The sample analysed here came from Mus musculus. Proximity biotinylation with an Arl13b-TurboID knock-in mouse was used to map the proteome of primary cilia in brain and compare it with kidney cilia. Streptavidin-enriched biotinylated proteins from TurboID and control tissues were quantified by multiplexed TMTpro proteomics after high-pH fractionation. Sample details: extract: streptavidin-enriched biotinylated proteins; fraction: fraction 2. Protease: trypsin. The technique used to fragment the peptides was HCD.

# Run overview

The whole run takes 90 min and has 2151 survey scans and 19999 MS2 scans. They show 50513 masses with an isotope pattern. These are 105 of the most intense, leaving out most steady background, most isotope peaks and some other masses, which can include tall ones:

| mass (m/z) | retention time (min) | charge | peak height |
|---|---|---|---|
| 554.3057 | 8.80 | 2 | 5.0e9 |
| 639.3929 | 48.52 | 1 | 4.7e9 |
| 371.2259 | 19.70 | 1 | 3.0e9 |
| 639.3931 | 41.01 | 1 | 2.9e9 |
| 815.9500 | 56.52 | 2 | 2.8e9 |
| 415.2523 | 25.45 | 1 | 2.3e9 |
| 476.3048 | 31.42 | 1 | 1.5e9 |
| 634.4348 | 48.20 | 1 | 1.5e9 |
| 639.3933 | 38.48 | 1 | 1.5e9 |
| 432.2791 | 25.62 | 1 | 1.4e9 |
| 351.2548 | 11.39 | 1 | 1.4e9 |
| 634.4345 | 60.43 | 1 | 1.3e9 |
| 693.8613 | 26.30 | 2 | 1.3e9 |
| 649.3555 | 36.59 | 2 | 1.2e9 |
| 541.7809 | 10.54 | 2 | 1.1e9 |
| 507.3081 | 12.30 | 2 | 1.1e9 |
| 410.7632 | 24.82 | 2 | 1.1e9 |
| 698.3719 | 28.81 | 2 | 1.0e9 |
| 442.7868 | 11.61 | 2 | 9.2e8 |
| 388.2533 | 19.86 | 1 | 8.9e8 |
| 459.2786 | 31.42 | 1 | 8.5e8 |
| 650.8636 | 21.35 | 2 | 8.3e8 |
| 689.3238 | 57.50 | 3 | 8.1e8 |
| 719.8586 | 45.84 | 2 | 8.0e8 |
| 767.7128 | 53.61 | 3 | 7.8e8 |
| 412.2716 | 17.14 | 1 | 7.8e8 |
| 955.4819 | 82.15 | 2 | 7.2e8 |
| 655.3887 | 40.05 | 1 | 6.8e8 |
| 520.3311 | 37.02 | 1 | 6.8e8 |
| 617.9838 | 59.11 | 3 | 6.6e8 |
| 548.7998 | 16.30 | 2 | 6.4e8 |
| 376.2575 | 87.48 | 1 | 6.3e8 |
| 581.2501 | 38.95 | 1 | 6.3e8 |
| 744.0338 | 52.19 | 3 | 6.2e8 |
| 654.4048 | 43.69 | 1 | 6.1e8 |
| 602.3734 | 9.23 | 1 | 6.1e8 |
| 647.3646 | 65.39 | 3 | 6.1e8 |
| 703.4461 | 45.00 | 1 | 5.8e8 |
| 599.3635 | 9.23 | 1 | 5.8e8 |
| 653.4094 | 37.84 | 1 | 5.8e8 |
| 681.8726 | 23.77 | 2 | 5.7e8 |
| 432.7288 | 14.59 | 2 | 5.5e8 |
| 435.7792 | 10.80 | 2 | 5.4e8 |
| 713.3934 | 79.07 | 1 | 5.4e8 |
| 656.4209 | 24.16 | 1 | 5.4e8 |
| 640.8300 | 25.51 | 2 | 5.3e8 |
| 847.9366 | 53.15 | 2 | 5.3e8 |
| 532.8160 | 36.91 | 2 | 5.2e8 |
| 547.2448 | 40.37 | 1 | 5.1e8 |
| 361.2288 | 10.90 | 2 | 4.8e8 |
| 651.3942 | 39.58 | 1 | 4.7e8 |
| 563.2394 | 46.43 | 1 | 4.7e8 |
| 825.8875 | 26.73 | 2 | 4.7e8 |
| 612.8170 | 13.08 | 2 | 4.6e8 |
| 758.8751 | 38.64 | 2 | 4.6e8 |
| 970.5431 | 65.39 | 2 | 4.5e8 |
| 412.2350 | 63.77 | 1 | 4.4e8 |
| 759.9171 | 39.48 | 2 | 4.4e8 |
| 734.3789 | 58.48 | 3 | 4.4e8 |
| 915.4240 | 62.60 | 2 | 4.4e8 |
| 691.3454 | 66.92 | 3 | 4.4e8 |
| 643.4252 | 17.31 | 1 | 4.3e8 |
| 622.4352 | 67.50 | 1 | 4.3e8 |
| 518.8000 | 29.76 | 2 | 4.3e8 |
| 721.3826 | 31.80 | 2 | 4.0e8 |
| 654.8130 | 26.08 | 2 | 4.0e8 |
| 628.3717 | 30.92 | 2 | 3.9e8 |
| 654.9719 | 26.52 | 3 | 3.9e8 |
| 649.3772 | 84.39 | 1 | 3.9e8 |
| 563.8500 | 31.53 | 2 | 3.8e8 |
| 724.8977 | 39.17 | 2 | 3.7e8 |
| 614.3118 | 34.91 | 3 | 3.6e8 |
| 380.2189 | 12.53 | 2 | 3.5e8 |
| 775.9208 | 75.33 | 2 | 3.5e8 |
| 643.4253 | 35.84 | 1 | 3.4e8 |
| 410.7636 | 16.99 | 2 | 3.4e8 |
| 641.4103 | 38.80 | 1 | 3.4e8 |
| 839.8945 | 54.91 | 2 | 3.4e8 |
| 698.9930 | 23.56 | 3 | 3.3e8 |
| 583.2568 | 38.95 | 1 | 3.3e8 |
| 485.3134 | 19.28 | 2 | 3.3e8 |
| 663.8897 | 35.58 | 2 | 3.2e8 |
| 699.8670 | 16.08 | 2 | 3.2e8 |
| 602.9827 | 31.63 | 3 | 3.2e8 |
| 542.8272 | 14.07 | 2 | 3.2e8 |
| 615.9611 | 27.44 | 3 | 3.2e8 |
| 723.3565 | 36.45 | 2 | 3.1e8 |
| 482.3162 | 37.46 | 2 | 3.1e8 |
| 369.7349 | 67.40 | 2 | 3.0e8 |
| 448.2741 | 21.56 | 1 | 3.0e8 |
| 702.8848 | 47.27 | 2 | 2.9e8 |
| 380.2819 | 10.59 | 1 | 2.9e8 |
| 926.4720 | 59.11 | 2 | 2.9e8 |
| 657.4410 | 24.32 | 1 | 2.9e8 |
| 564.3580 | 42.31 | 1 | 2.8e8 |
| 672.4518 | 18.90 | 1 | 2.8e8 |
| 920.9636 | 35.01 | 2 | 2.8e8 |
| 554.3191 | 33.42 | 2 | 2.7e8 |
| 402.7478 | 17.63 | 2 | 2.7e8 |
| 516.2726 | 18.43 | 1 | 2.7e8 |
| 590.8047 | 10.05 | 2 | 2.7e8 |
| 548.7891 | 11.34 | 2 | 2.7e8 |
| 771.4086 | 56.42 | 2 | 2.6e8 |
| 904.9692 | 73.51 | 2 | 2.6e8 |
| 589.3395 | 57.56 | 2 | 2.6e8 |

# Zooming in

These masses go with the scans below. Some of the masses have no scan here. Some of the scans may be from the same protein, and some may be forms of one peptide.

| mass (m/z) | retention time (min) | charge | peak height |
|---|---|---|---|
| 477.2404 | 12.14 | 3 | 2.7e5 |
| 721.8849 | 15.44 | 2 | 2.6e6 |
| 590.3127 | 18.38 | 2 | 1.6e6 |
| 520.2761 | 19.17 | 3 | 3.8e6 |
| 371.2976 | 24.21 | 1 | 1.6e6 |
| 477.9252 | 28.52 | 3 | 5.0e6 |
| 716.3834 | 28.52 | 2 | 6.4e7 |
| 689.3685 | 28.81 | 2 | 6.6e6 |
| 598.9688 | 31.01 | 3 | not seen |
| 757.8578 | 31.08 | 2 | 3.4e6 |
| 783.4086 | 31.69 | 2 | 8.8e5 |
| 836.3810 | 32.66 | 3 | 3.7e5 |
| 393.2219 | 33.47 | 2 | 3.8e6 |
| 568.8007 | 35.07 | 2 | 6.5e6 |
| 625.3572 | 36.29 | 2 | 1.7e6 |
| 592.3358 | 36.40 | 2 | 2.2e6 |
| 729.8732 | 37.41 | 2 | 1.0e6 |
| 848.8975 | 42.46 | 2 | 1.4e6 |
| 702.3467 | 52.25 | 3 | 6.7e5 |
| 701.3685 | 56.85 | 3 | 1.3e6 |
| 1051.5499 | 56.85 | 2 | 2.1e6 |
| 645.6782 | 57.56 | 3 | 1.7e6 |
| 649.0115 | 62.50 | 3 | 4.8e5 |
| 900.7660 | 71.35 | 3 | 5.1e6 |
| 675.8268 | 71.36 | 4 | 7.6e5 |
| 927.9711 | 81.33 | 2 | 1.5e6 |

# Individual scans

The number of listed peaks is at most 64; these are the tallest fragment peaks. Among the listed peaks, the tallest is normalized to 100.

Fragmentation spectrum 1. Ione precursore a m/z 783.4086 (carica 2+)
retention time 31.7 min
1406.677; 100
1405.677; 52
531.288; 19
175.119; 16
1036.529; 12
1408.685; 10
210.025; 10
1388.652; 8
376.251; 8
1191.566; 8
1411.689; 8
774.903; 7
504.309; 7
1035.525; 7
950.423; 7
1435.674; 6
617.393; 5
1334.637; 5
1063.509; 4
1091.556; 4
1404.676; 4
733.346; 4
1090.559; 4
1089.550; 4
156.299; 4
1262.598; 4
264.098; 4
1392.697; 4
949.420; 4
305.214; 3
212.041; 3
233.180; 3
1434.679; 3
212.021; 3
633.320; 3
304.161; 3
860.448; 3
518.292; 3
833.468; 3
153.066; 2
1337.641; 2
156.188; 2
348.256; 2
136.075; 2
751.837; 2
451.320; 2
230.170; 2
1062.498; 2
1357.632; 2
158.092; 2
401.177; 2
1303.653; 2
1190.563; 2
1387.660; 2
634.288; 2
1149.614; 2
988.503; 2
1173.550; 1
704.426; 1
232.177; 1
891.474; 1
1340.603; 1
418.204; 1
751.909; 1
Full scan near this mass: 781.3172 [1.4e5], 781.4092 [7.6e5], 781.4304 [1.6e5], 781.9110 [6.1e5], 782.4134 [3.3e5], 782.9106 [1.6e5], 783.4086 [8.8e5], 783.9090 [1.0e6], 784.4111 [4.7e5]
What each peak is: 158.09 [y1-NH3], 175.12 [y1], 304.16 [y2], 305.21 [tag ion], 348.26 [a1], 376.25 [b1], 401.18 [y3-NH3], 418.20 [y3], 504.31 [b2], 531.29 [y4], 617.39 [b3], 704.43 [b4], 733.35 [y6], 833.47 [b5], 949.42 [y8], 1035.53 [b7], 1062.50 [y9], 1190.56 [y10]
Shortlist:
  [+304.2071]-AQISESDLNER (99%)

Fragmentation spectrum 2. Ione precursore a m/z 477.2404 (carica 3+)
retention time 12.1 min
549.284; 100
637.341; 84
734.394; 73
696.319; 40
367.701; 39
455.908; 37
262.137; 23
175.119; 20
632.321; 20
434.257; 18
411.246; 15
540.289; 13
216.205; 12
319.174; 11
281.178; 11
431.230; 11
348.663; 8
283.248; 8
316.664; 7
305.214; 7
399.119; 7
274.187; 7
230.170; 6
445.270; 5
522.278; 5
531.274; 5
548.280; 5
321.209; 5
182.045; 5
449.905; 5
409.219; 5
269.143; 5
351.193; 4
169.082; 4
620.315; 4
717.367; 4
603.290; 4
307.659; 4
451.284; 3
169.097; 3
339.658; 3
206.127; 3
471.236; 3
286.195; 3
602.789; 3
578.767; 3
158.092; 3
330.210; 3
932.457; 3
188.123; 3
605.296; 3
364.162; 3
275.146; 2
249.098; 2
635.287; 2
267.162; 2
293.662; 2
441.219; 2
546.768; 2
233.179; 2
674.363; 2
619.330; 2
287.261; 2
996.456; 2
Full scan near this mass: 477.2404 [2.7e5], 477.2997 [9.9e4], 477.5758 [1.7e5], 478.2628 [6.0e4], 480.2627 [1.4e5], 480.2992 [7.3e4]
What each peak is: 158.09 [y1-NH3], 175.12 [y1], 206.13 [y3 2+], 262.14 [y4-NH3 2+], 274.19 [y2], 305.21 [tag ion], 319.17 [y5 2+], 364.16 [int PEH], 367.70 [y6 2+], 409.22 [y7-CH4SO 2+], 411.25 [y3], 434.26 [b1], 441.22 [y7 2+], 455.91 [prec-CH4SO 3+], 471.24 [prec-H2O 3+], 522.28 [y4-H2O], 531.27 [b2-H2O], 540.29 [y4], 549.28 [b2], 578.77 [b7 2+], 619.33 [y5-H2O], 620.32 [y5-NH3], 632.32 [b3-CH4SO], 637.34 [y5], 696.32 [b3], 717.37 [y6-NH3], 734.39 [y6], 932.46 [y8-CH4SO], 996.46 [y8]
Shortlist:
  [+304.2071]-EDM[+15.9949]PPEHVR (99%)

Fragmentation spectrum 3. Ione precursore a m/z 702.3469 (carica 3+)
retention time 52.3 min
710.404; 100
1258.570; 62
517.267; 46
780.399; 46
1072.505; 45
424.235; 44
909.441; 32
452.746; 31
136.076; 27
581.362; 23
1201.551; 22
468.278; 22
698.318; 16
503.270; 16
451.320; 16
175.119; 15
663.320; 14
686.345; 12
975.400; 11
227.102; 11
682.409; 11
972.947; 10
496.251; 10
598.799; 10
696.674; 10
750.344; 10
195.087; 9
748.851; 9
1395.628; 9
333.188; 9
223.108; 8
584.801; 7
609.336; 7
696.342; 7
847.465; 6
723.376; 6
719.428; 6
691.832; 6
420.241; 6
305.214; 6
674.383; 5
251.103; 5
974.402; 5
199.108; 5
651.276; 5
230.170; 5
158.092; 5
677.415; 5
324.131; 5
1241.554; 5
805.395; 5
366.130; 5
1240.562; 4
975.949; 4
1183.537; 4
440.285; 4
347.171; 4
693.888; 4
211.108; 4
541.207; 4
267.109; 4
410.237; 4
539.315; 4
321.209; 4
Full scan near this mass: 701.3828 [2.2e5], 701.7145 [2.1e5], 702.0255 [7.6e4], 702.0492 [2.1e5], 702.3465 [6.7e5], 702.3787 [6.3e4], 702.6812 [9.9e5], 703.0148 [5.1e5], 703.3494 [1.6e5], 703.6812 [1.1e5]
What each peak is: 136.08 [immonium Y], 158.09 [y1-NH3], 175.12 [y1], 195.09 [int HG], 267.11 [int EH], 305.21 [tag ion], 324.13 [int EHG], 333.19 [y3], 424.24 [b4 2+], 440.29 [a1], 452.75 [b5 2+], 468.28 [b1], 496.25 [y4], 517.27 [b6 2+], 581.36 [b2], 598.80 [b7 2+], 609.34 [y5], 663.32 [b8 2+], 682.41 [a3], 691.83 [b9 2+], 696.34 [prec-H2O 3+], 696.67 [prec-NH3 3+], 698.32 [y12 2+], 710.40 [b3], 723.38 [y6], 748.85 [b10 2+], 780.40 [y7], 805.40 [b11 2+], 847.47 [b4], 909.44 [y8], 1072.51 [y9], 1183.54 [y10-H2O], 1201.55 [y10], 1240.56 [y11-H2O], 1241.55 [y11-H2O M+1], 1258.57 [y11], 1395.63 [y12]
Shortlist:
  [+304.2071]-YLEHGEYEGNLYGTR (99%)

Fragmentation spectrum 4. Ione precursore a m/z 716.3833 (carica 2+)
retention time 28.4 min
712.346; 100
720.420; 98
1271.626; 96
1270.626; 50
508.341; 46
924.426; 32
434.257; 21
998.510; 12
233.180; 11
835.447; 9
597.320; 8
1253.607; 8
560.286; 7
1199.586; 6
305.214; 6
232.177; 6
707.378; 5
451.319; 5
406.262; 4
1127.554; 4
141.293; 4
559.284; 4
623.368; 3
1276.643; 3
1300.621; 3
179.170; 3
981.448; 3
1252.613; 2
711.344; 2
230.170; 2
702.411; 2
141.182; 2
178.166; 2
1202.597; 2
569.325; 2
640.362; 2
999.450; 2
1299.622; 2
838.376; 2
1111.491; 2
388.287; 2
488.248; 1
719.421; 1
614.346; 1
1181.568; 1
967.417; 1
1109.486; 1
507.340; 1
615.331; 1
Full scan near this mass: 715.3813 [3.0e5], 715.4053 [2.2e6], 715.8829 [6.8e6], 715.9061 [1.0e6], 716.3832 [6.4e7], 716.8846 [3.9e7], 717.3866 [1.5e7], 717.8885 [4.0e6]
What each peak is: 305.21 [tag ion], 406.26 [a1], 434.26 [b1], 451.32 [y1], 508.34 [y2], 569.33 [a2], 597.32 [b2], 623.37 [y3], 702.41 [y4-H2O], 707.38 [prec-H2O 2+], 712.35 [b3], 720.42 [y4], 835.45 [y5], 924.43 [b5], 981.45 [b6], 998.51 [y6]
Shortlist:
  [+304.2071]-EYDPDGK[+304.2071] (99%)

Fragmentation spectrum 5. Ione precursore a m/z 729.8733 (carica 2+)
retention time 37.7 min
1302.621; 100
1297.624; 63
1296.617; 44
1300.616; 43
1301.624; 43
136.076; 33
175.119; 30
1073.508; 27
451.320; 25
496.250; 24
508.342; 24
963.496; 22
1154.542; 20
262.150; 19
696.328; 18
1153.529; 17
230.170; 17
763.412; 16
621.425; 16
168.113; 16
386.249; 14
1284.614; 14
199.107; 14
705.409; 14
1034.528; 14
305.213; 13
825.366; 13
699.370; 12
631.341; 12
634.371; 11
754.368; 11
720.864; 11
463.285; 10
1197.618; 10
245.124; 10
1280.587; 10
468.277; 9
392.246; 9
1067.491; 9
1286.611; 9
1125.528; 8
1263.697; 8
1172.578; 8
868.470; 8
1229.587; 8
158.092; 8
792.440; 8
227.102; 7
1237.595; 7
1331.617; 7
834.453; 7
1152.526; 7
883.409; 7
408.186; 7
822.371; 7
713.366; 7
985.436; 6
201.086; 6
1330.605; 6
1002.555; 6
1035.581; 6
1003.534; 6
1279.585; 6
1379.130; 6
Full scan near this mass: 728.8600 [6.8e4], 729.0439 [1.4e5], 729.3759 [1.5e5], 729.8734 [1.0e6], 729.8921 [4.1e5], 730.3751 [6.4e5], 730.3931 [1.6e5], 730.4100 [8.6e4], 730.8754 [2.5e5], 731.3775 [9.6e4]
What each peak is: 136.08 [immonium Y], 158.09 [y1-NH3], 175.12 [y1], 245.12 [y2-NH3], 262.15 [y2], 305.21 [tag ion], 392.25 [b1], 408.19 [y3-NH3], 496.25 [y4], 634.37 [b3], 696.33 [y6], 720.86 [prec-H2O 2+], 763.41 [b4], 825.37 [y7], 834.45 [b5], 963.50 [b6], 1034.53 [b7], 1067.49 [y9], 1284.61 [b9]
Shortlist:
  [+304.2071]-SLEEAEAYSR (99%)
Likely also present: [+304.2071]-GTIEYTVESR/2 at m/z 729.89, with 463.29 [b2], 705.41 [b4], 754.37 [y6], 868.47 [b5], 883.41 [y7]

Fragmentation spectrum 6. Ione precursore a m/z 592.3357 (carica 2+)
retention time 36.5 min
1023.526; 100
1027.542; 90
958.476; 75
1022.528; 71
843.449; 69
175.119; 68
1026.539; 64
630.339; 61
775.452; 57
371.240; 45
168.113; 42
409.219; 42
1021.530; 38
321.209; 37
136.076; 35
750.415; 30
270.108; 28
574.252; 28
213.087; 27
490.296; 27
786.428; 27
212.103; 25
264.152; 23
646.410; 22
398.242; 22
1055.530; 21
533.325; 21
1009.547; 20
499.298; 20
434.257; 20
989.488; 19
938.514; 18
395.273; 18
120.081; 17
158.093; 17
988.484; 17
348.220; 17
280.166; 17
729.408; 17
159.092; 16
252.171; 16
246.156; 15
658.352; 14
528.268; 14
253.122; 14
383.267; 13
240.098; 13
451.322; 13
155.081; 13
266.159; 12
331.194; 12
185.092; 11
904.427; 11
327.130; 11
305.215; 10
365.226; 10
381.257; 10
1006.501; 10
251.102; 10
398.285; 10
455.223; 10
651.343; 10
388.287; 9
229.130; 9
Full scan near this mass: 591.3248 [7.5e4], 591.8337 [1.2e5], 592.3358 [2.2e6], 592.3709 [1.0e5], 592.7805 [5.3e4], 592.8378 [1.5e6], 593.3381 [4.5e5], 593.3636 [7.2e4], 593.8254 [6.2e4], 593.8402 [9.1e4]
What each peak is: 136.08 [immonium Y], 158.09 [y1-NH3], 175.12 [y1], 229.13 [y2-NH3], 246.16 [y2], 305.22 [tag ion], 409.22 [y3], 434.26 [b1], 533.33 [b2], 646.41 [b3], 651.34 [y5], 750.42 [y6], 775.45 [b4], 938.51 [b5], 1009.55 [b6]
Shortlist:
  [+304.2071]-EVIEYAR (99%)

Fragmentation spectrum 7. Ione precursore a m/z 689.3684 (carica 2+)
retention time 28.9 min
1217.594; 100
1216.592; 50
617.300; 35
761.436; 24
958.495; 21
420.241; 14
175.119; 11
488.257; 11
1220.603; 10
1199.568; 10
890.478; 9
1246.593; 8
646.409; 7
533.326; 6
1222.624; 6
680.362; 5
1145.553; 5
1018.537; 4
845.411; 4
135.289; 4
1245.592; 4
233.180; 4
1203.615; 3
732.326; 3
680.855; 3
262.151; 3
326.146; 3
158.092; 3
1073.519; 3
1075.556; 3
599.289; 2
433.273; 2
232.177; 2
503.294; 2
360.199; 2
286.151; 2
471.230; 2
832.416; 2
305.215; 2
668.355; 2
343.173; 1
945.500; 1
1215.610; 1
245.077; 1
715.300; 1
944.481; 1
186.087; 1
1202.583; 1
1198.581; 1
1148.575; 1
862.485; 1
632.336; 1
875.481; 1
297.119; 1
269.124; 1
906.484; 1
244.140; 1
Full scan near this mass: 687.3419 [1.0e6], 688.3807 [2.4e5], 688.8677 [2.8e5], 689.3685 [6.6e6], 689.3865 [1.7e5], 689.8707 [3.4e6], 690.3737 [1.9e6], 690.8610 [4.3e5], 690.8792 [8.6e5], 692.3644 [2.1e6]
What each peak is: 158.09 [y1-NH3], 175.12 [y1], 186.09 [int QG], 245.08 [int DE], 286.15 [y2-NH3], 305.22 [tag ion], 343.17 [y3-NH3], 360.20 [y3], 420.24 [b1], 471.23 [y4-NH3], 488.26 [y4], 533.33 [b2], 599.29 [y5-H2O], 617.30 [y5], 646.41 [b3], 680.36 [prec-H2O 2+], 680.86 [prec-NH3 2+], 715.30 [y6-NH3], 732.33 [y6], 761.44 [b4], 845.41 [y7], 862.49 [a5], 890.48 [b5], 958.50 [y8], 1018.54 [b6], 1075.56 [b7], 1203.62 [b8]
Shortlist:
  [+304.2071]-DIIDEQGQR (99%)

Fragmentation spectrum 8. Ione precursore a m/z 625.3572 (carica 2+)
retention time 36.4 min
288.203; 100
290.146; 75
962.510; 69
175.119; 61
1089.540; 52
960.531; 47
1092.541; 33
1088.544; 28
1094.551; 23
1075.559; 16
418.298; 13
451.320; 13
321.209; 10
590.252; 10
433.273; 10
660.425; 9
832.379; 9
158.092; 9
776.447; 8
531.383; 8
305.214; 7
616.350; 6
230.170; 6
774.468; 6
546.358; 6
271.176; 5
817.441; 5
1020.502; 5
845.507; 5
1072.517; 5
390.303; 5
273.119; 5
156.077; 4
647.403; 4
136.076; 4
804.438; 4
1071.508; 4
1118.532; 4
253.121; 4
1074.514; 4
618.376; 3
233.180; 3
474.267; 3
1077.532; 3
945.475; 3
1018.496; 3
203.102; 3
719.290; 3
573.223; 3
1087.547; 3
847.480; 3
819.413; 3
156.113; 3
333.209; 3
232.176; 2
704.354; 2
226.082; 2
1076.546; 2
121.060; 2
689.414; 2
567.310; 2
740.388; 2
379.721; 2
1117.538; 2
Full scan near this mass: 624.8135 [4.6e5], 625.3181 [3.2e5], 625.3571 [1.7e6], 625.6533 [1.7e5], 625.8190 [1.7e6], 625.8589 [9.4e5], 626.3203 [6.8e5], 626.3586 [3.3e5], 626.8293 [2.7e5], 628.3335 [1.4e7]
What each peak is: 158.09 [y1-NH3], 175.12 [y1], 271.18 [y2-NH3], 288.20 [y2], 305.21 [tag ion], 433.27 [b1], 474.27 [y4], 546.36 [b2], 616.35 [prec-H2O 2+], 647.40 [b3], 704.35 [y6], 776.45 [b4], 817.44 [y7], 847.48 [b5], 945.48 [b6-NH3], 962.51 [b6]
Shortlist:
  [+304.2071]-QLTEADLR (99%)
Likely also present: [+304.2071]-LLENADDR/2 at m/z 625.34, with 290.15 [y2], 531.38 [b2], 590.25 [y5], 660.43 [b3], 719.29 [y6], 774.47 [b4], 832.38 [y7], 845.51 [b5], 960.53 [b6], 1075.56 [b7]

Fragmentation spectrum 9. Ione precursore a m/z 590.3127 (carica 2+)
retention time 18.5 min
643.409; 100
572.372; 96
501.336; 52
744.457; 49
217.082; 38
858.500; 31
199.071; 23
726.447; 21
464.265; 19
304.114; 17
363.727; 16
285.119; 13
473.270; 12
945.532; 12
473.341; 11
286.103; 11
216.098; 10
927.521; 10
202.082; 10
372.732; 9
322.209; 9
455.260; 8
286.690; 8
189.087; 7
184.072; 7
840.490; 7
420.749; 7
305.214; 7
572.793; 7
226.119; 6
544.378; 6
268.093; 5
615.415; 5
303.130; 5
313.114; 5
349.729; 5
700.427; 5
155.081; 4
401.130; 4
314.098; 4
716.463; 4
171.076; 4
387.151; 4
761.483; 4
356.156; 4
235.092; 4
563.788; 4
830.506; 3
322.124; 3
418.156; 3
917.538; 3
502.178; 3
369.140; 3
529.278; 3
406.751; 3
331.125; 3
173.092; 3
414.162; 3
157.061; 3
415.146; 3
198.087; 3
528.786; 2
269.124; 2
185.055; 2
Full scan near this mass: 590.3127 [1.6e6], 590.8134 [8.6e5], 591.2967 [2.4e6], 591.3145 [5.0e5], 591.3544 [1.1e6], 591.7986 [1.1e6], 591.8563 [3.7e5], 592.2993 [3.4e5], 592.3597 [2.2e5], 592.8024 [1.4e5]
What each peak is: 155.08 [int AT-H2O], 173.09 [int AT], 184.07 [int NS-H2O], 198.09 [int TN-H2O], 202.08 [int NS], 216.10 [int TN], 217.08 [y2-H2O], 235.09 [y2], 285.12 [int TNS-H2O], 303.13 [int TNS], 304.11 [y3-H2O], 305.21 [tag ion], 313.11 [int NSE-H2O], 322.12 [y3], 331.13 [int NSE], 418.16 [y4-H2O], 473.34 [a2], 501.34 [b2], 544.38 [a3], 572.37 [b3], 615.42 [a4], 643.41 [b4], 716.46 [a5], 726.45 [b5-H2O], 744.46 [b5], 830.51 [a6], 840.49 [b6-H2O], 858.50 [b6], 917.54 [a7], 927.52 [b7-H2O], 945.53 [b7]
Shortlist:
  [+304.2071]-PVAATNSES (99%)

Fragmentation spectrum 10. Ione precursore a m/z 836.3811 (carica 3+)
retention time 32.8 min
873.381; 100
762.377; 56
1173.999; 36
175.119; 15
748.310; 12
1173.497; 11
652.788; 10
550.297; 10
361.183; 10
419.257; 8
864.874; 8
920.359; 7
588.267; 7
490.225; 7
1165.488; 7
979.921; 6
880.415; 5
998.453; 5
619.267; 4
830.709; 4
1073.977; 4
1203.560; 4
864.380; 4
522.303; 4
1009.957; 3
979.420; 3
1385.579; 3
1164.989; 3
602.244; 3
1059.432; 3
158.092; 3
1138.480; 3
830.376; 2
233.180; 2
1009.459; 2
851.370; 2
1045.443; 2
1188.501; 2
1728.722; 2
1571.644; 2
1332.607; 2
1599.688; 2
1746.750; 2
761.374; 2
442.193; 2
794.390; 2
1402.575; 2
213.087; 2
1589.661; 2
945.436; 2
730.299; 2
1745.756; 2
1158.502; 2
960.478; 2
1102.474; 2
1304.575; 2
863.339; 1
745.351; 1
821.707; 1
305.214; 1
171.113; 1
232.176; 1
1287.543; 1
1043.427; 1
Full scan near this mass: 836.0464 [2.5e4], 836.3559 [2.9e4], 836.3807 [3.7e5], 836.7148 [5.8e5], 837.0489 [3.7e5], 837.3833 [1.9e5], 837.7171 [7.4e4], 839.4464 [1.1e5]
What each peak is: 158.09 [y1-NH3], 175.12 [y1], 213.09 [int PD], 305.21 [tag ion], 361.18 [y3], 419.26 [b1], 442.19 [int DPTQ], 490.23 [y4], 522.30 [a2], 550.30 [b2], 588.27 [y10 2+], 602.24 [y5-NH3], 619.27 [y5], 652.79 [y11 2+], 730.30 [y6-H2O], 745.35 [b4-NH3], 748.31 [y6], 762.38 [b4], 794.39 [b11 2+], 830.38 [prec-H2O 3+], 830.71 [prec-NH3 3+], 863.34 [y7], 864.38 [y15-H2O 2+], 864.87 [y15-NH3 2+], 873.38 [y15 2+], 880.42 [b13 2+], 920.36 [y8], 960.48 [b6], 979.42 [y17 2+], 979.92 [y17 2+ M+1], 1009.46 [b15 2+], 1009.96 [b15 2+ M+1], 1059.43 [y9-NH3], 1073.98 [b16 2+], 1158.50 [y10-NH3], 1203.56 [b8], 1287.54 [y11-NH3], 1304.58 [y11], 1332.61 [b9], 1402.58 [y12-NH3], 1728.72 [y15-NH3], 1745.76 [y15], 1746.75 [y15 M+1]
Shortlist:
  [+304.2071]-NMPDPTQDEVRGDEEEGER (99%)

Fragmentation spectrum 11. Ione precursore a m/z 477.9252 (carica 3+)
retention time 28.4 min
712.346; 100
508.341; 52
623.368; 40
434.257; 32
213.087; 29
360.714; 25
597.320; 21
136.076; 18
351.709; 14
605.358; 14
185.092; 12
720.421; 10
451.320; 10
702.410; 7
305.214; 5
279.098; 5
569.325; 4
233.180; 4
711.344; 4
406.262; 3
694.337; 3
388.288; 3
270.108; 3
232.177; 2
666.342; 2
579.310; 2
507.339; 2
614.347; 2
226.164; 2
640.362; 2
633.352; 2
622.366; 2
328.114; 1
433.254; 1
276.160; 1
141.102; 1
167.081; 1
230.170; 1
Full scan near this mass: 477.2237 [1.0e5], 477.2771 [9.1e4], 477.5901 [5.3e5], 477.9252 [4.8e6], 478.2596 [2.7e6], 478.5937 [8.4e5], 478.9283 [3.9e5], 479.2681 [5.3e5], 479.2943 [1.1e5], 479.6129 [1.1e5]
The same neutral mass as scan 4, in a different charge state and at about the same time. Shared peaks include scan 4's b1, b2, b3, y1, y2, y3 and y4.
What each peak is: 136.08 [immonium Y], 185.09 [int DP-CO], 213.09 [int DP], 226.16 [y1 2+], 270.11 [int PDG], 279.10 [int YD], 305.21 [tag ion], 328.11 [int DPD], 351.71 [y4-H2O 2+], 360.71 [y4 2+], 406.26 [a1], 434.26 [b1], 451.32 [y1], 508.34 [y2], 569.33 [a2], 579.31 [b2-H2O], 597.32 [b2], 605.36 [y3-H2O], 623.37 [y3], 694.34 [b3-H2O], 702.41 [y4-H2O], 712.35 [b3], 720.42 [y4]
Shortlist:
  [+304.2071]-EYDPDGK[+304.2071] (99%)

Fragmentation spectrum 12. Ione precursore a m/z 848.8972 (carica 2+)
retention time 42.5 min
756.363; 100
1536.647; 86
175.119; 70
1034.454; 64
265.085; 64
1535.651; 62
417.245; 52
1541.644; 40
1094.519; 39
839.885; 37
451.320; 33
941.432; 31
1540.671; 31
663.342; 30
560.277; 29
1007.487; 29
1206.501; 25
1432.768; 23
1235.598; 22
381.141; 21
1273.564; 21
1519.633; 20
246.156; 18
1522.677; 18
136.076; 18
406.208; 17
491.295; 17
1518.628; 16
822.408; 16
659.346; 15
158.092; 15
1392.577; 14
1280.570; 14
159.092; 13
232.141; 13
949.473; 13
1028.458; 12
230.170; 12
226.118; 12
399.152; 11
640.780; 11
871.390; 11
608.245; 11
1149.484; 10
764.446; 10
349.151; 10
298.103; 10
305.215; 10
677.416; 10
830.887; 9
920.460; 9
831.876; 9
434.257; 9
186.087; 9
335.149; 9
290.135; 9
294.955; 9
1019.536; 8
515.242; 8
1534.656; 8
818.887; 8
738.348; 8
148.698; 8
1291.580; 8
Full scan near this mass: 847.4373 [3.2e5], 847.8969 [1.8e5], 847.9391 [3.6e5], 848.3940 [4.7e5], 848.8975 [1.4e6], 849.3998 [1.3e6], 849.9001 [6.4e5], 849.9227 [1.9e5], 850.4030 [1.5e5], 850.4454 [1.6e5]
What each peak is: 136.08 [immonium Y], 158.09 [y1-NH3], 159.09 [immonium W], 175.12 [y1], 305.22 [tag ion], 417.25 [y3], 491.30 [b1], 515.24 [y4-NH3], 640.78 [b8 2+], 663.34 [b3], 738.35 [y6-H2O], 756.36 [y6], 839.89 [prec-H2O 2+], 871.39 [y7], 941.43 [b5], 1028.46 [b6], 1034.45 [y8], 1149.48 [y9], 1206.50 [y10], 1522.68 [b10]
Shortlist:
  [+304.2071]-WGDYDSHDIER (99%)

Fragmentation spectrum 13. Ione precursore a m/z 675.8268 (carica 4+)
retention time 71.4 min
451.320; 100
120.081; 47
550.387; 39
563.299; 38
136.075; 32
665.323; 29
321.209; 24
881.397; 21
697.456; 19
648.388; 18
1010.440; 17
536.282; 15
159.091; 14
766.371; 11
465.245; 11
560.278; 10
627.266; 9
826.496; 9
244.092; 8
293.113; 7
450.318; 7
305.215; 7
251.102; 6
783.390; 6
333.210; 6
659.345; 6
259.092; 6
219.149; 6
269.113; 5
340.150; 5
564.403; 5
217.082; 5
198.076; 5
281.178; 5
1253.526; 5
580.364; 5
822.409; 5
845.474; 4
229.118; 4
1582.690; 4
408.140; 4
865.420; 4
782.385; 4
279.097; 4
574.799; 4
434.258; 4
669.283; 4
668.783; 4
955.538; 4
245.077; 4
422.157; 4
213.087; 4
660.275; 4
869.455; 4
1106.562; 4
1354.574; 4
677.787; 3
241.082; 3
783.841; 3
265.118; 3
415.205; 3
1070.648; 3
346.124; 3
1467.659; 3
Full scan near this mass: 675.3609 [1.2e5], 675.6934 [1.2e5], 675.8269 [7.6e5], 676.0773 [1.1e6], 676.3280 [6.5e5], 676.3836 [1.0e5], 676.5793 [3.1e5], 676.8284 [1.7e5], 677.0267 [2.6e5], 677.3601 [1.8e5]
What each peak is: 120.08 [immonium F], 136.08 [immonium Y], 217.08 [int TD], 229.12 [int LD], 241.08 [int EE-H2O], 244.09 [int EN], 245.08 [int DE], 251.10 [int DY-CO], 259.09 [int EE], 265.12 [int YE-CO], 279.10 [int DY], 293.11 [int YE], 305.22 [tag ion], 346.12 [int ETD], 408.14 [int DYE], 422.16 [int YEE], 451.32 [y1], 465.25 [b1], 536.28 [b2], 550.39 [y2], 665.32 [b3], 697.46 [y3], 766.37 [b4], 826.50 [y4], 881.40 [b5], 955.54 [y5], 1010.44 [b6], 1253.53 [b8], 1354.57 [b9], 1467.66 [b10], 1582.69 [b11]
Shortlist:
  [+304.2071]-C[+57.0215]AETDENETLDYEEFVK[+304.2071] (99%)

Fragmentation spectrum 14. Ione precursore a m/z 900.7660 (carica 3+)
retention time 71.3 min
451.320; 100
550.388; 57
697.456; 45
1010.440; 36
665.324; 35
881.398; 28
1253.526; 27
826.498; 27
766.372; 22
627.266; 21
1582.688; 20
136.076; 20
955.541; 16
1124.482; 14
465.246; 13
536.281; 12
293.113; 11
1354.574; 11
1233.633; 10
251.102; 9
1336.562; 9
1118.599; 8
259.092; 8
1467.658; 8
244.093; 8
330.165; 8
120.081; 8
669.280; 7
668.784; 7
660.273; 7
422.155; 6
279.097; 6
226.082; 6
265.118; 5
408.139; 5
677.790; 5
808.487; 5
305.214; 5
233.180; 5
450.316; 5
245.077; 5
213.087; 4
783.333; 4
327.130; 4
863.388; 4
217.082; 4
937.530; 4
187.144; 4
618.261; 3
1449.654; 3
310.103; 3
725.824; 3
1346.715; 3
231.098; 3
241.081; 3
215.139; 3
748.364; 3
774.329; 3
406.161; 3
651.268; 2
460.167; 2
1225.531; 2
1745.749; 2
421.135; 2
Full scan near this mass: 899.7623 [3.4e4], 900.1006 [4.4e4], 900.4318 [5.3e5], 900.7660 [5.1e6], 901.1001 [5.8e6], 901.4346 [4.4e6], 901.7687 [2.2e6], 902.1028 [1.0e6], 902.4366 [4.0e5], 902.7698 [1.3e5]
Same neutral mass as scan 13, at another charge and at about the same time. Shared peaks include scan 13's b9, b10, b11, y1, y2, y3, y4 and y5.
What each peak is: 120.08 [immonium F], 136.08 [immonium Y], 187.14 [int TL-CO], 213.09 [int ET-H2O], 215.14 [int TL], 217.08 [int TD], 226.08 [int EN-H2O], 231.10 [int ET], 241.08 [int EE-H2O], 244.09 [int EN], 245.08 [int DE], 251.10 [int DY-CO], 259.09 [int EE], 265.12 [int YE-CO], 279.10 [int DY], 293.11 [int YE], 305.21 [tag ion], 330.17 [int TLD], 406.16 [int EEF], 408.14 [int DYE], 422.16 [int YEE], 451.32 [y1], 460.17 [int TDEN], 465.25 [b1], 536.28 [b2], 550.39 [y2], 665.32 [b3], 697.46 [y3], 748.36 [b4-H2O], 766.37 [b4], 808.49 [y4-H2O], 826.50 [y4], 863.39 [b5-H2O], 881.40 [b5], 937.53 [y5-H2O], 955.54 [y5], 1010.44 [b6], 1118.60 [y6], 1124.48 [b7], 1225.53 [a8], 1233.63 [y7], 1253.53 [b8], 1336.56 [b9-H2O], 1346.72 [y8], 1354.57 [b9], 1449.65 [b10-H2O], 1467.66 [b10], 1582.69 [b11], 1745.75 [b12]
Shortlist:
  [+304.2071]-C[+57.0215]AETDENETLDYEEFVK[+304.2071] (99%)

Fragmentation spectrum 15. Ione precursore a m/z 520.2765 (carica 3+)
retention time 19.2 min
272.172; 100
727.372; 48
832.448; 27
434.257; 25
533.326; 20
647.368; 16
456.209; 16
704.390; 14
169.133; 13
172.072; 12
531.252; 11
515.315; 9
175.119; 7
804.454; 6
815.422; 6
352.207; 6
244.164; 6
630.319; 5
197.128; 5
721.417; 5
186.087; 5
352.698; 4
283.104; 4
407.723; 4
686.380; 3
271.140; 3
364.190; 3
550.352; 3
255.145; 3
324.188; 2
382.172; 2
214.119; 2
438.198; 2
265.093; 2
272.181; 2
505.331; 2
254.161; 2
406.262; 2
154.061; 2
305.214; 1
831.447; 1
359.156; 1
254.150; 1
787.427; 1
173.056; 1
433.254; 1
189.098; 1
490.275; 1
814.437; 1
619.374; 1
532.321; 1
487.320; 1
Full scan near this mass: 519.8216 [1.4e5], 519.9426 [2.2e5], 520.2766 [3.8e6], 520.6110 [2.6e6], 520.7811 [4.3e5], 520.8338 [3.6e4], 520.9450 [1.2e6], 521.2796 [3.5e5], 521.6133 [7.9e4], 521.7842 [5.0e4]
What each peak is: 169.13 [int PV-CO], 172.07 [int NG], 175.12 [y1], 186.09 [int GQ], 197.13 [int PV], 214.12 [int VN], 254.15 [int PVG], 254.16 [y2-H2O], 255.15 [y2-NH3], 271.14 [int VNG], 272.17 [y2], 305.21 [tag ion], 359.16 [int VGSD], 364.19 [y7 2+], 406.26 [a1], 434.26 [b1], 456.21 [int PVGSD], 505.33 [a2], 515.32 [b2-H2O], 531.25 [y5], 533.33 [b2], 619.37 [a3], 630.32 [y6], 647.37 [b3], 686.38 [b4-H2O], 704.39 [b4], 727.37 [y7], 804.45 [a5], 814.44 [b5-H2O], 815.42 [b5-NH3], 832.45 [b5]
Shortlist:
  [+304.2071]-EVNGQPVGSDPR (99%)

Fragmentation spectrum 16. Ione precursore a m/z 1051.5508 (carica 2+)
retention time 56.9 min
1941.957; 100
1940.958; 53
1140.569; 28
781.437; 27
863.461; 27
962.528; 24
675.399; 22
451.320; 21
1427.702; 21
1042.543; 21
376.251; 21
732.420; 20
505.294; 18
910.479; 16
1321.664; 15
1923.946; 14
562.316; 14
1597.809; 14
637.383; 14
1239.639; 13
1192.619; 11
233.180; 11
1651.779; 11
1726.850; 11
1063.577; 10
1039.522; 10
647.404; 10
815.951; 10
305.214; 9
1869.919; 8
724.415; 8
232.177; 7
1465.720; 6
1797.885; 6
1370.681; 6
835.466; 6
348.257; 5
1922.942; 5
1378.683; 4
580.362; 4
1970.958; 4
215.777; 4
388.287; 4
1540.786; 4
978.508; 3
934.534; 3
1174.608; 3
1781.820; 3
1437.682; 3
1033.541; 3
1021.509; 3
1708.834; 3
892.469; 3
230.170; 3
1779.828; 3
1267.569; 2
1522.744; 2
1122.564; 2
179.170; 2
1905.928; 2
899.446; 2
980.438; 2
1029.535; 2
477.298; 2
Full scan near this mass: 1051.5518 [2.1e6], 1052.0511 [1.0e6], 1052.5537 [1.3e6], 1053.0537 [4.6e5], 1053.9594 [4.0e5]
What each peak is: 305.21 [tag ion], 348.26 [a1], 376.25 [b1], 451.32 [y1], 477.30 [a2], 505.29 [b2], 562.32 [b3], 580.36 [y2], 637.38 [y3], 647.40 [a4], 675.40 [b4], 724.42 [y4], 732.42 [b5], 781.44 [y5], 835.47 [a6], 863.46 [b6], 892.47 [y6-H2O], 910.48 [y6], 934.53 [a7], 962.53 [b7], 1021.51 [y7-H2O], 1039.52 [y7], 1042.54 [prec-H2O 2+], 1063.58 [b8], 1122.56 [y8-H2O], 1140.57 [y8], 1174.61 [b9-H2O], 1192.62 [b9], 1239.64 [y9], 1321.66 [b10], 1370.68 [y10], 1378.68 [b11], 1427.70 [y11], 1465.72 [b12], 1522.74 [b13], 1540.79 [y12], 1597.81 [y13], 1651.78 [b14], 1708.83 [y14-H2O], 1726.85 [y14]
Shortlist:
  [+304.2071]-AEGLGMVTEEGSGEK[+304.2071] (99%)

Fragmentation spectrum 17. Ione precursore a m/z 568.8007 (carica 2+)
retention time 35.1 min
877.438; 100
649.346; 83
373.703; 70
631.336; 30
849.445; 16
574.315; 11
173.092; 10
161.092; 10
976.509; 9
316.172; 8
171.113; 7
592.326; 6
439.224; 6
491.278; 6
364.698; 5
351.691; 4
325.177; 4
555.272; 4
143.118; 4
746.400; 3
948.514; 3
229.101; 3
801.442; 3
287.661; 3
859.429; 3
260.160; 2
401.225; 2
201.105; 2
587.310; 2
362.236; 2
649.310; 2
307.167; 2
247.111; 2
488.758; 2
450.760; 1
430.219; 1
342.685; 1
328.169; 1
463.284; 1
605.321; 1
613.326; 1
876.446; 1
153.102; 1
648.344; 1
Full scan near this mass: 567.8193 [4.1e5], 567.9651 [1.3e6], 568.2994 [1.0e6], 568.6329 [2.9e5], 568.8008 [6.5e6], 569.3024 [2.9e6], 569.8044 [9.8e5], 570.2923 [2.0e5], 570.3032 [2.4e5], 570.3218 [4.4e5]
What each peak is: 143.12 [int VA-CO], 161.09 [y2], 171.11 [int VA], 201.11 [int PM-CO], 229.10 [int PM], 260.16 [y3], 328.17 [int PMV], 362.24 [b1], 463.28 [a2], 491.28 [b2], 574.32 [b3-H2O], 592.33 [b3], 631.34 [b4-H2O], 649.35 [b4], 746.40 [b5], 849.45 [a6], 859.43 [b6-H2O], 877.44 [b6], 948.51 [a7], 976.51 [b7]
Shortlist:
  [+304.2071]-GETGPMVAA (99%)

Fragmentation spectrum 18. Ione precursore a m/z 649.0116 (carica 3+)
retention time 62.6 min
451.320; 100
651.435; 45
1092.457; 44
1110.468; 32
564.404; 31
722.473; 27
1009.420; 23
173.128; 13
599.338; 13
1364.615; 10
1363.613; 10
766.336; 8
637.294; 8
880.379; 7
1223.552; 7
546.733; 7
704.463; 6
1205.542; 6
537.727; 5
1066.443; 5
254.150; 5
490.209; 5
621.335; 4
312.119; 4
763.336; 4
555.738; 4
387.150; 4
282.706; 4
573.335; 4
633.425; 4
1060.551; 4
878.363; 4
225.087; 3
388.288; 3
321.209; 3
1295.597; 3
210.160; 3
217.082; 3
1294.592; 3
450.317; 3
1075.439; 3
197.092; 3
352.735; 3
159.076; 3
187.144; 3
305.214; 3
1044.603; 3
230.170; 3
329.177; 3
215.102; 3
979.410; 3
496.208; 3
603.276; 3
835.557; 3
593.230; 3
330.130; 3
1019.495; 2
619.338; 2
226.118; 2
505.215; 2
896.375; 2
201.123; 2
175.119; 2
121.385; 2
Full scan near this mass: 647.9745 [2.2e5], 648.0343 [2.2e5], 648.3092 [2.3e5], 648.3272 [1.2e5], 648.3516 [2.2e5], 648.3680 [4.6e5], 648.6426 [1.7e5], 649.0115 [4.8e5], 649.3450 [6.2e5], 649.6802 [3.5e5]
What each peak is: 159.08 [int AS], 173.13 [int SL-CO], 197.09 [b2-H2O], 201.12 [int SL], 215.10 [b2], 217.08 [int TD], 282.71 [y2 2+], 305.21 [tag ion], 312.12 [b3-H2O], 330.13 [b3], 352.74 [y4-H2O 2+], 387.15 [b4], 451.32 [y1], 496.21 [b9-H2O 2+], 505.22 [b9 2+], 546.73 [b10-H2O 2+], 555.74 [b10 2+], 564.40 [y2], 603.28 [b11-H2O 2+], 633.43 [y3-H2O], 637.29 [b6], 651.44 [y3], 704.46 [y4-H2O], 722.47 [y4], 766.34 [b7], 835.56 [y5], 880.38 [b8], 1009.42 [b9], 1092.46 [b10-H2O], 1110.47 [b10], 1205.54 [b11-H2O], 1223.55 [b11], 1294.59 [b12], 1295.60 [b12 M+1], 1363.61 [b13-H2O], 1364.62 [b13-H2O M+1]
Shortlist:
  [+42.0106]-ATDGLHENETLASLK[+304.2071] (99%)

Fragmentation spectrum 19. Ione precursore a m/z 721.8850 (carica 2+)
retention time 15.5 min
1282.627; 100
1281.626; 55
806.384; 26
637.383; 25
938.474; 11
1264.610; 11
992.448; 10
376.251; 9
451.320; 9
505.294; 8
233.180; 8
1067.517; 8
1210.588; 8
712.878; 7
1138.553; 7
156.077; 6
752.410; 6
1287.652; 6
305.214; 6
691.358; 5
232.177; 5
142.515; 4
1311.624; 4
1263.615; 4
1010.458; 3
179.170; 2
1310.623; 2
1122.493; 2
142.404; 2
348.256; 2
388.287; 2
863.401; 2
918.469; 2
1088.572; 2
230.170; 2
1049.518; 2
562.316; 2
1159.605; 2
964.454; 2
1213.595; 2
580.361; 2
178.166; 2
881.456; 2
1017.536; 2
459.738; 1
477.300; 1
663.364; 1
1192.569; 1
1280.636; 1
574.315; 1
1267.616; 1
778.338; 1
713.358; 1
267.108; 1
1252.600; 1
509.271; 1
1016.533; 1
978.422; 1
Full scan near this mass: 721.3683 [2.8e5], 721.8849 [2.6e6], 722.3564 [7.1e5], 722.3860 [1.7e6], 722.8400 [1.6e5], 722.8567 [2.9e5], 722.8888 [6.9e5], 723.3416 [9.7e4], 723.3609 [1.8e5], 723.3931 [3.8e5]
What each peak is: 305.21 [tag ion], 348.26 [a1], 376.25 [b1], 451.32 [y1], 477.30 [a2], 505.29 [b2], 562.32 [b3], 580.36 [y2], 637.38 [y3], 663.36 [a4], 691.36 [b4], 712.88 [prec-H2O 2+], 752.41 [y4], 806.38 [b5], 863.40 [b6], 881.46 [y5], 938.47 [y6], 964.45 [a7], 992.45 [b7], 1067.52 [y7]
Shortlist:
  [+304.2071]-AEGEDGEK[+304.2071] (99%)

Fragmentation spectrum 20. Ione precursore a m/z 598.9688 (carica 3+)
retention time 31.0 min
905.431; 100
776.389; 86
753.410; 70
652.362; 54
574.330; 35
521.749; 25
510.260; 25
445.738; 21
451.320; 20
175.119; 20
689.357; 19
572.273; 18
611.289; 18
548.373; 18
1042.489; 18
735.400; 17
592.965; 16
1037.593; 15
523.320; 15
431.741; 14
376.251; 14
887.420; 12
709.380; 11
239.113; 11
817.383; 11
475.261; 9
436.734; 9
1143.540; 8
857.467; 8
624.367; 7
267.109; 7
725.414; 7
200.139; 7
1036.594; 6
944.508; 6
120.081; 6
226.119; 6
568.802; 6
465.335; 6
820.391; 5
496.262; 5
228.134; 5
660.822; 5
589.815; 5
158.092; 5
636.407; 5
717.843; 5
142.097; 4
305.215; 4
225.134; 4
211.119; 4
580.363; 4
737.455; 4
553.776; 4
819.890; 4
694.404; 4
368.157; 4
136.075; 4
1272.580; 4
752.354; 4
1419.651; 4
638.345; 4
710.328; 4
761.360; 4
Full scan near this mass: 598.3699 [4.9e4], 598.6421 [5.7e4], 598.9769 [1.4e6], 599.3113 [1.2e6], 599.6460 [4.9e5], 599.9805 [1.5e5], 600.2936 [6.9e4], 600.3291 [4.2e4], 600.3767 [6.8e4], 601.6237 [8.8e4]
What each peak is: 120.08 [immonium F], 158.09 [y1-NH3], 175.12 [y1], 211.12 [int TH-CO], 239.11 [int TH], 267.11 [int HE], 305.22 [tag ion], 368.16 [int ETH], 376.25 [b1], 436.73 [b5-H2O 2+], 445.74 [b5 2+], 475.26 [y4], 510.26 [b6 2+], 521.75 [y9 2+], 523.32 [b2], 553.78 [b7 2+], 572.27 [y10 2+], 574.33 [y5], 592.97 [prec-H2O 3+], 611.29 [b8 2+], 624.37 [a3], 652.36 [b3], 660.82 [b9 2+], 689.36 [y6], 710.33 [y12 2+], 717.84 [b10 2+], 725.41 [a4], 735.40 [b4-H2O], 752.35 [b11-H2O 2+], 753.41 [b4], 761.36 [b11 2+], 776.39 [y7], 887.42 [y8-H2O], 905.43 [y8], 1042.49 [y9], 1143.54 [y10], 1272.58 [y11], 1419.65 [y12]
Shortlist:
  [+304.2071]-AFETHESDVNSVR (99%)

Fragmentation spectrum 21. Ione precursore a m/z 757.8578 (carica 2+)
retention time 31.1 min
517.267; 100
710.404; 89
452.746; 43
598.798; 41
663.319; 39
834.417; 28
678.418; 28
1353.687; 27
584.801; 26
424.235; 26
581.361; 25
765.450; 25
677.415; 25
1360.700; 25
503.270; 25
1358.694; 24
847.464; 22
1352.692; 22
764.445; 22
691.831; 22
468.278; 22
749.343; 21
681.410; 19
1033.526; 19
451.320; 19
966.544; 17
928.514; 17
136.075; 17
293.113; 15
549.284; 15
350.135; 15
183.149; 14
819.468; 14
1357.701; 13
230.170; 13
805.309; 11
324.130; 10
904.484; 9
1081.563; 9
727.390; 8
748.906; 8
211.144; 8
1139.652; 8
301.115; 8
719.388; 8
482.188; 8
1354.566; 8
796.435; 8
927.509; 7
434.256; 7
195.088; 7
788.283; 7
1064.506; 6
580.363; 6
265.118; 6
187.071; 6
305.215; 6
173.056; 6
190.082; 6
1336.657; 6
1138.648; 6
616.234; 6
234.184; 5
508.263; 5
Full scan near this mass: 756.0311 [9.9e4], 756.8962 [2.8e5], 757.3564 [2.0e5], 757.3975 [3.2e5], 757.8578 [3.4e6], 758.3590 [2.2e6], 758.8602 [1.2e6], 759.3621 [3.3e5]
Compared with scan 3, the neutral mass is about 590.32 Da lighter. Recurring here: that scan's b2, b3, b4, b5 2+, b6 2+, b7 2+, b8 2+ and b9 2+. Moved by the same mass: scan 3's y7 to 190.08 (y2 here), y9 to 482.19 (y4 here), y12 to 805.31 (y7 here).
What each peak is: 136.08 [immonium Y], 173.06 [y2-NH3], 187.07 [int GE], 190.08 [y2], 195.09 [int HG], 265.12 [int EY-CO], 293.11 [int EY], 301.12 [y3-H2O], 305.22 [tag ion], 324.13 [int EHG], 350.14 [int GEY], 452.75 [b5 2+], 468.28 [b1], 482.19 [y4], 508.26 [b6-H2O 2+], 517.27 [b6 2+], 581.36 [b2], 598.80 [b7 2+], 663.32 [b8 2+], 691.83 [b9 2+], 710.40 [b3], 749.34 [prec-NH3 2+], 788.28 [y7-NH3], 805.31 [y7], 819.47 [a4], 847.46 [b4], 904.48 [b5], 1033.53 [b6]
Shortlist:
  [+304.2071]-YLEHGEYEGN (99%)

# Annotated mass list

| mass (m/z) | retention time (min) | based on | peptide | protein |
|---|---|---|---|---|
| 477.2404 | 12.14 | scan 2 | [+304.2071]-EDM[+15.9949]PPEHVR | Prpf8 |
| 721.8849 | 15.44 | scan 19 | [+304.2071]-AEGEDGEK[+304.2071] | Ryr2 |
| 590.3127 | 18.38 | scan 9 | [+304.2071]-PVAATNSES | Mpp2 |
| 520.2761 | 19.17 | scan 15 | [+304.2071]-EVNGQPVGSDPR | Mpp2 |
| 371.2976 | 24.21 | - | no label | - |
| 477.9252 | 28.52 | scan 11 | [+304.2071]-EYDPDGK[+304.2071] | Ryr2 (or a close relative) |
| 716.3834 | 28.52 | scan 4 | [+304.2071]-EYDPDGK[+304.2071] | Ryr2 (or a close relative) |
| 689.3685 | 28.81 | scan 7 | [+304.2071]-DIIDEQGQR | Ryr2 |
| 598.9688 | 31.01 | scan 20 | [+304.2071]-AFETHESDVNSVR | Gnb5 |
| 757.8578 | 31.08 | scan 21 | [+304.2071]-YLEHGEYEGN | Mpp2 (or a close relative) |
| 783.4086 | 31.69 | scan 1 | [+304.2071]-AQISESDLNER | Ryr2 |
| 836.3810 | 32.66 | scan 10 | [+304.2071]-NMPDPTQDEVRGDEEEGER | Ryr2 |
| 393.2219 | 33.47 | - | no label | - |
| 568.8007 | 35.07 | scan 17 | [+304.2071]-GETGPMVAA | Ryr2 |
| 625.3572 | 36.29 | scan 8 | [+304.2071]-QLTEADLR | Mpp2 |
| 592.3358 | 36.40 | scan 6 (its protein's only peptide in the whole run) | [+304.2071]-EVIEYAR | Hexa (rests on one peptide) |
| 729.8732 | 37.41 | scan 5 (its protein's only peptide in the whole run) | [+304.2071]-SLEEAEAYSR | Krt80 (or a close relative), a contaminant (rests on one peptide) |
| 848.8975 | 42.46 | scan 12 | [+304.2071]-WGDYDSHDIER | Prpf8 |
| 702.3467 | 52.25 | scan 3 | [+304.2071]-YLEHGEYEGNLYGTR | Mpp2 |
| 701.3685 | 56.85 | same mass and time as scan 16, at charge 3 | [+304.2071]-AEGLGMVTEEGSGEK[+304.2071] | Ryr2 |
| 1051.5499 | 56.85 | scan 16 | [+304.2071]-AEGLGMVTEEGSGEK[+304.2071] | Ryr2 |
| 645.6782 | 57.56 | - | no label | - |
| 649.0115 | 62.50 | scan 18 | [+42.0106]-ATDGLHENETLASLK[+304.2071] | Gnb5 |
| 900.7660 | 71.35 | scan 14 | [+304.2071]-C[+57.0215]AETDENETLDYEEFVK[+304.2071] | Ryr2 |
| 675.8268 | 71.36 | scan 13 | [+304.2071]-C[+57.0215]AETDENETLDYEEFVK[+304.2071] | Ryr2 |
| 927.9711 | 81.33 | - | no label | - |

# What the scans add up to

- Scans 1, 4, 7, 10, 11, 13, 14, 16, 17 and 19: 8 peptides of Ryanodine receptor 2 (Ryr2, E9Q401). These scans cover residues 3748-3756, 3813-3827, 3895-3903, 4033-4039, 4068-4084, 4203-4213, 4332-4350 and 4440-4447 of its 4966 residues. 1 of the peptides could also come from a close relative.
- Scans 2 and 12: 2 peptides of Pre-mRNA-processing-splicing factor 8 (Prpf8, Q99PV0). These scans cover residues 59-67 and 1668-1678 of its 2335 residues.
- Scans 3, 8, 9, 15 and 21: 5 peptides of MAGUK p55 subfamily member 2 (Mpp2, Q9WV34). These scans cover residues 2-10, 187-198, 416-430 and 492-499 of its 552 residues. 1 of the peptides could also come from a close relative.
- Scans 18 and 20: 2 peptides of Guanine nucleotide-binding protein subunit beta-5 (Gnb5, P62881). These scans cover residues 44-58 and 276-288 of its 395 residues.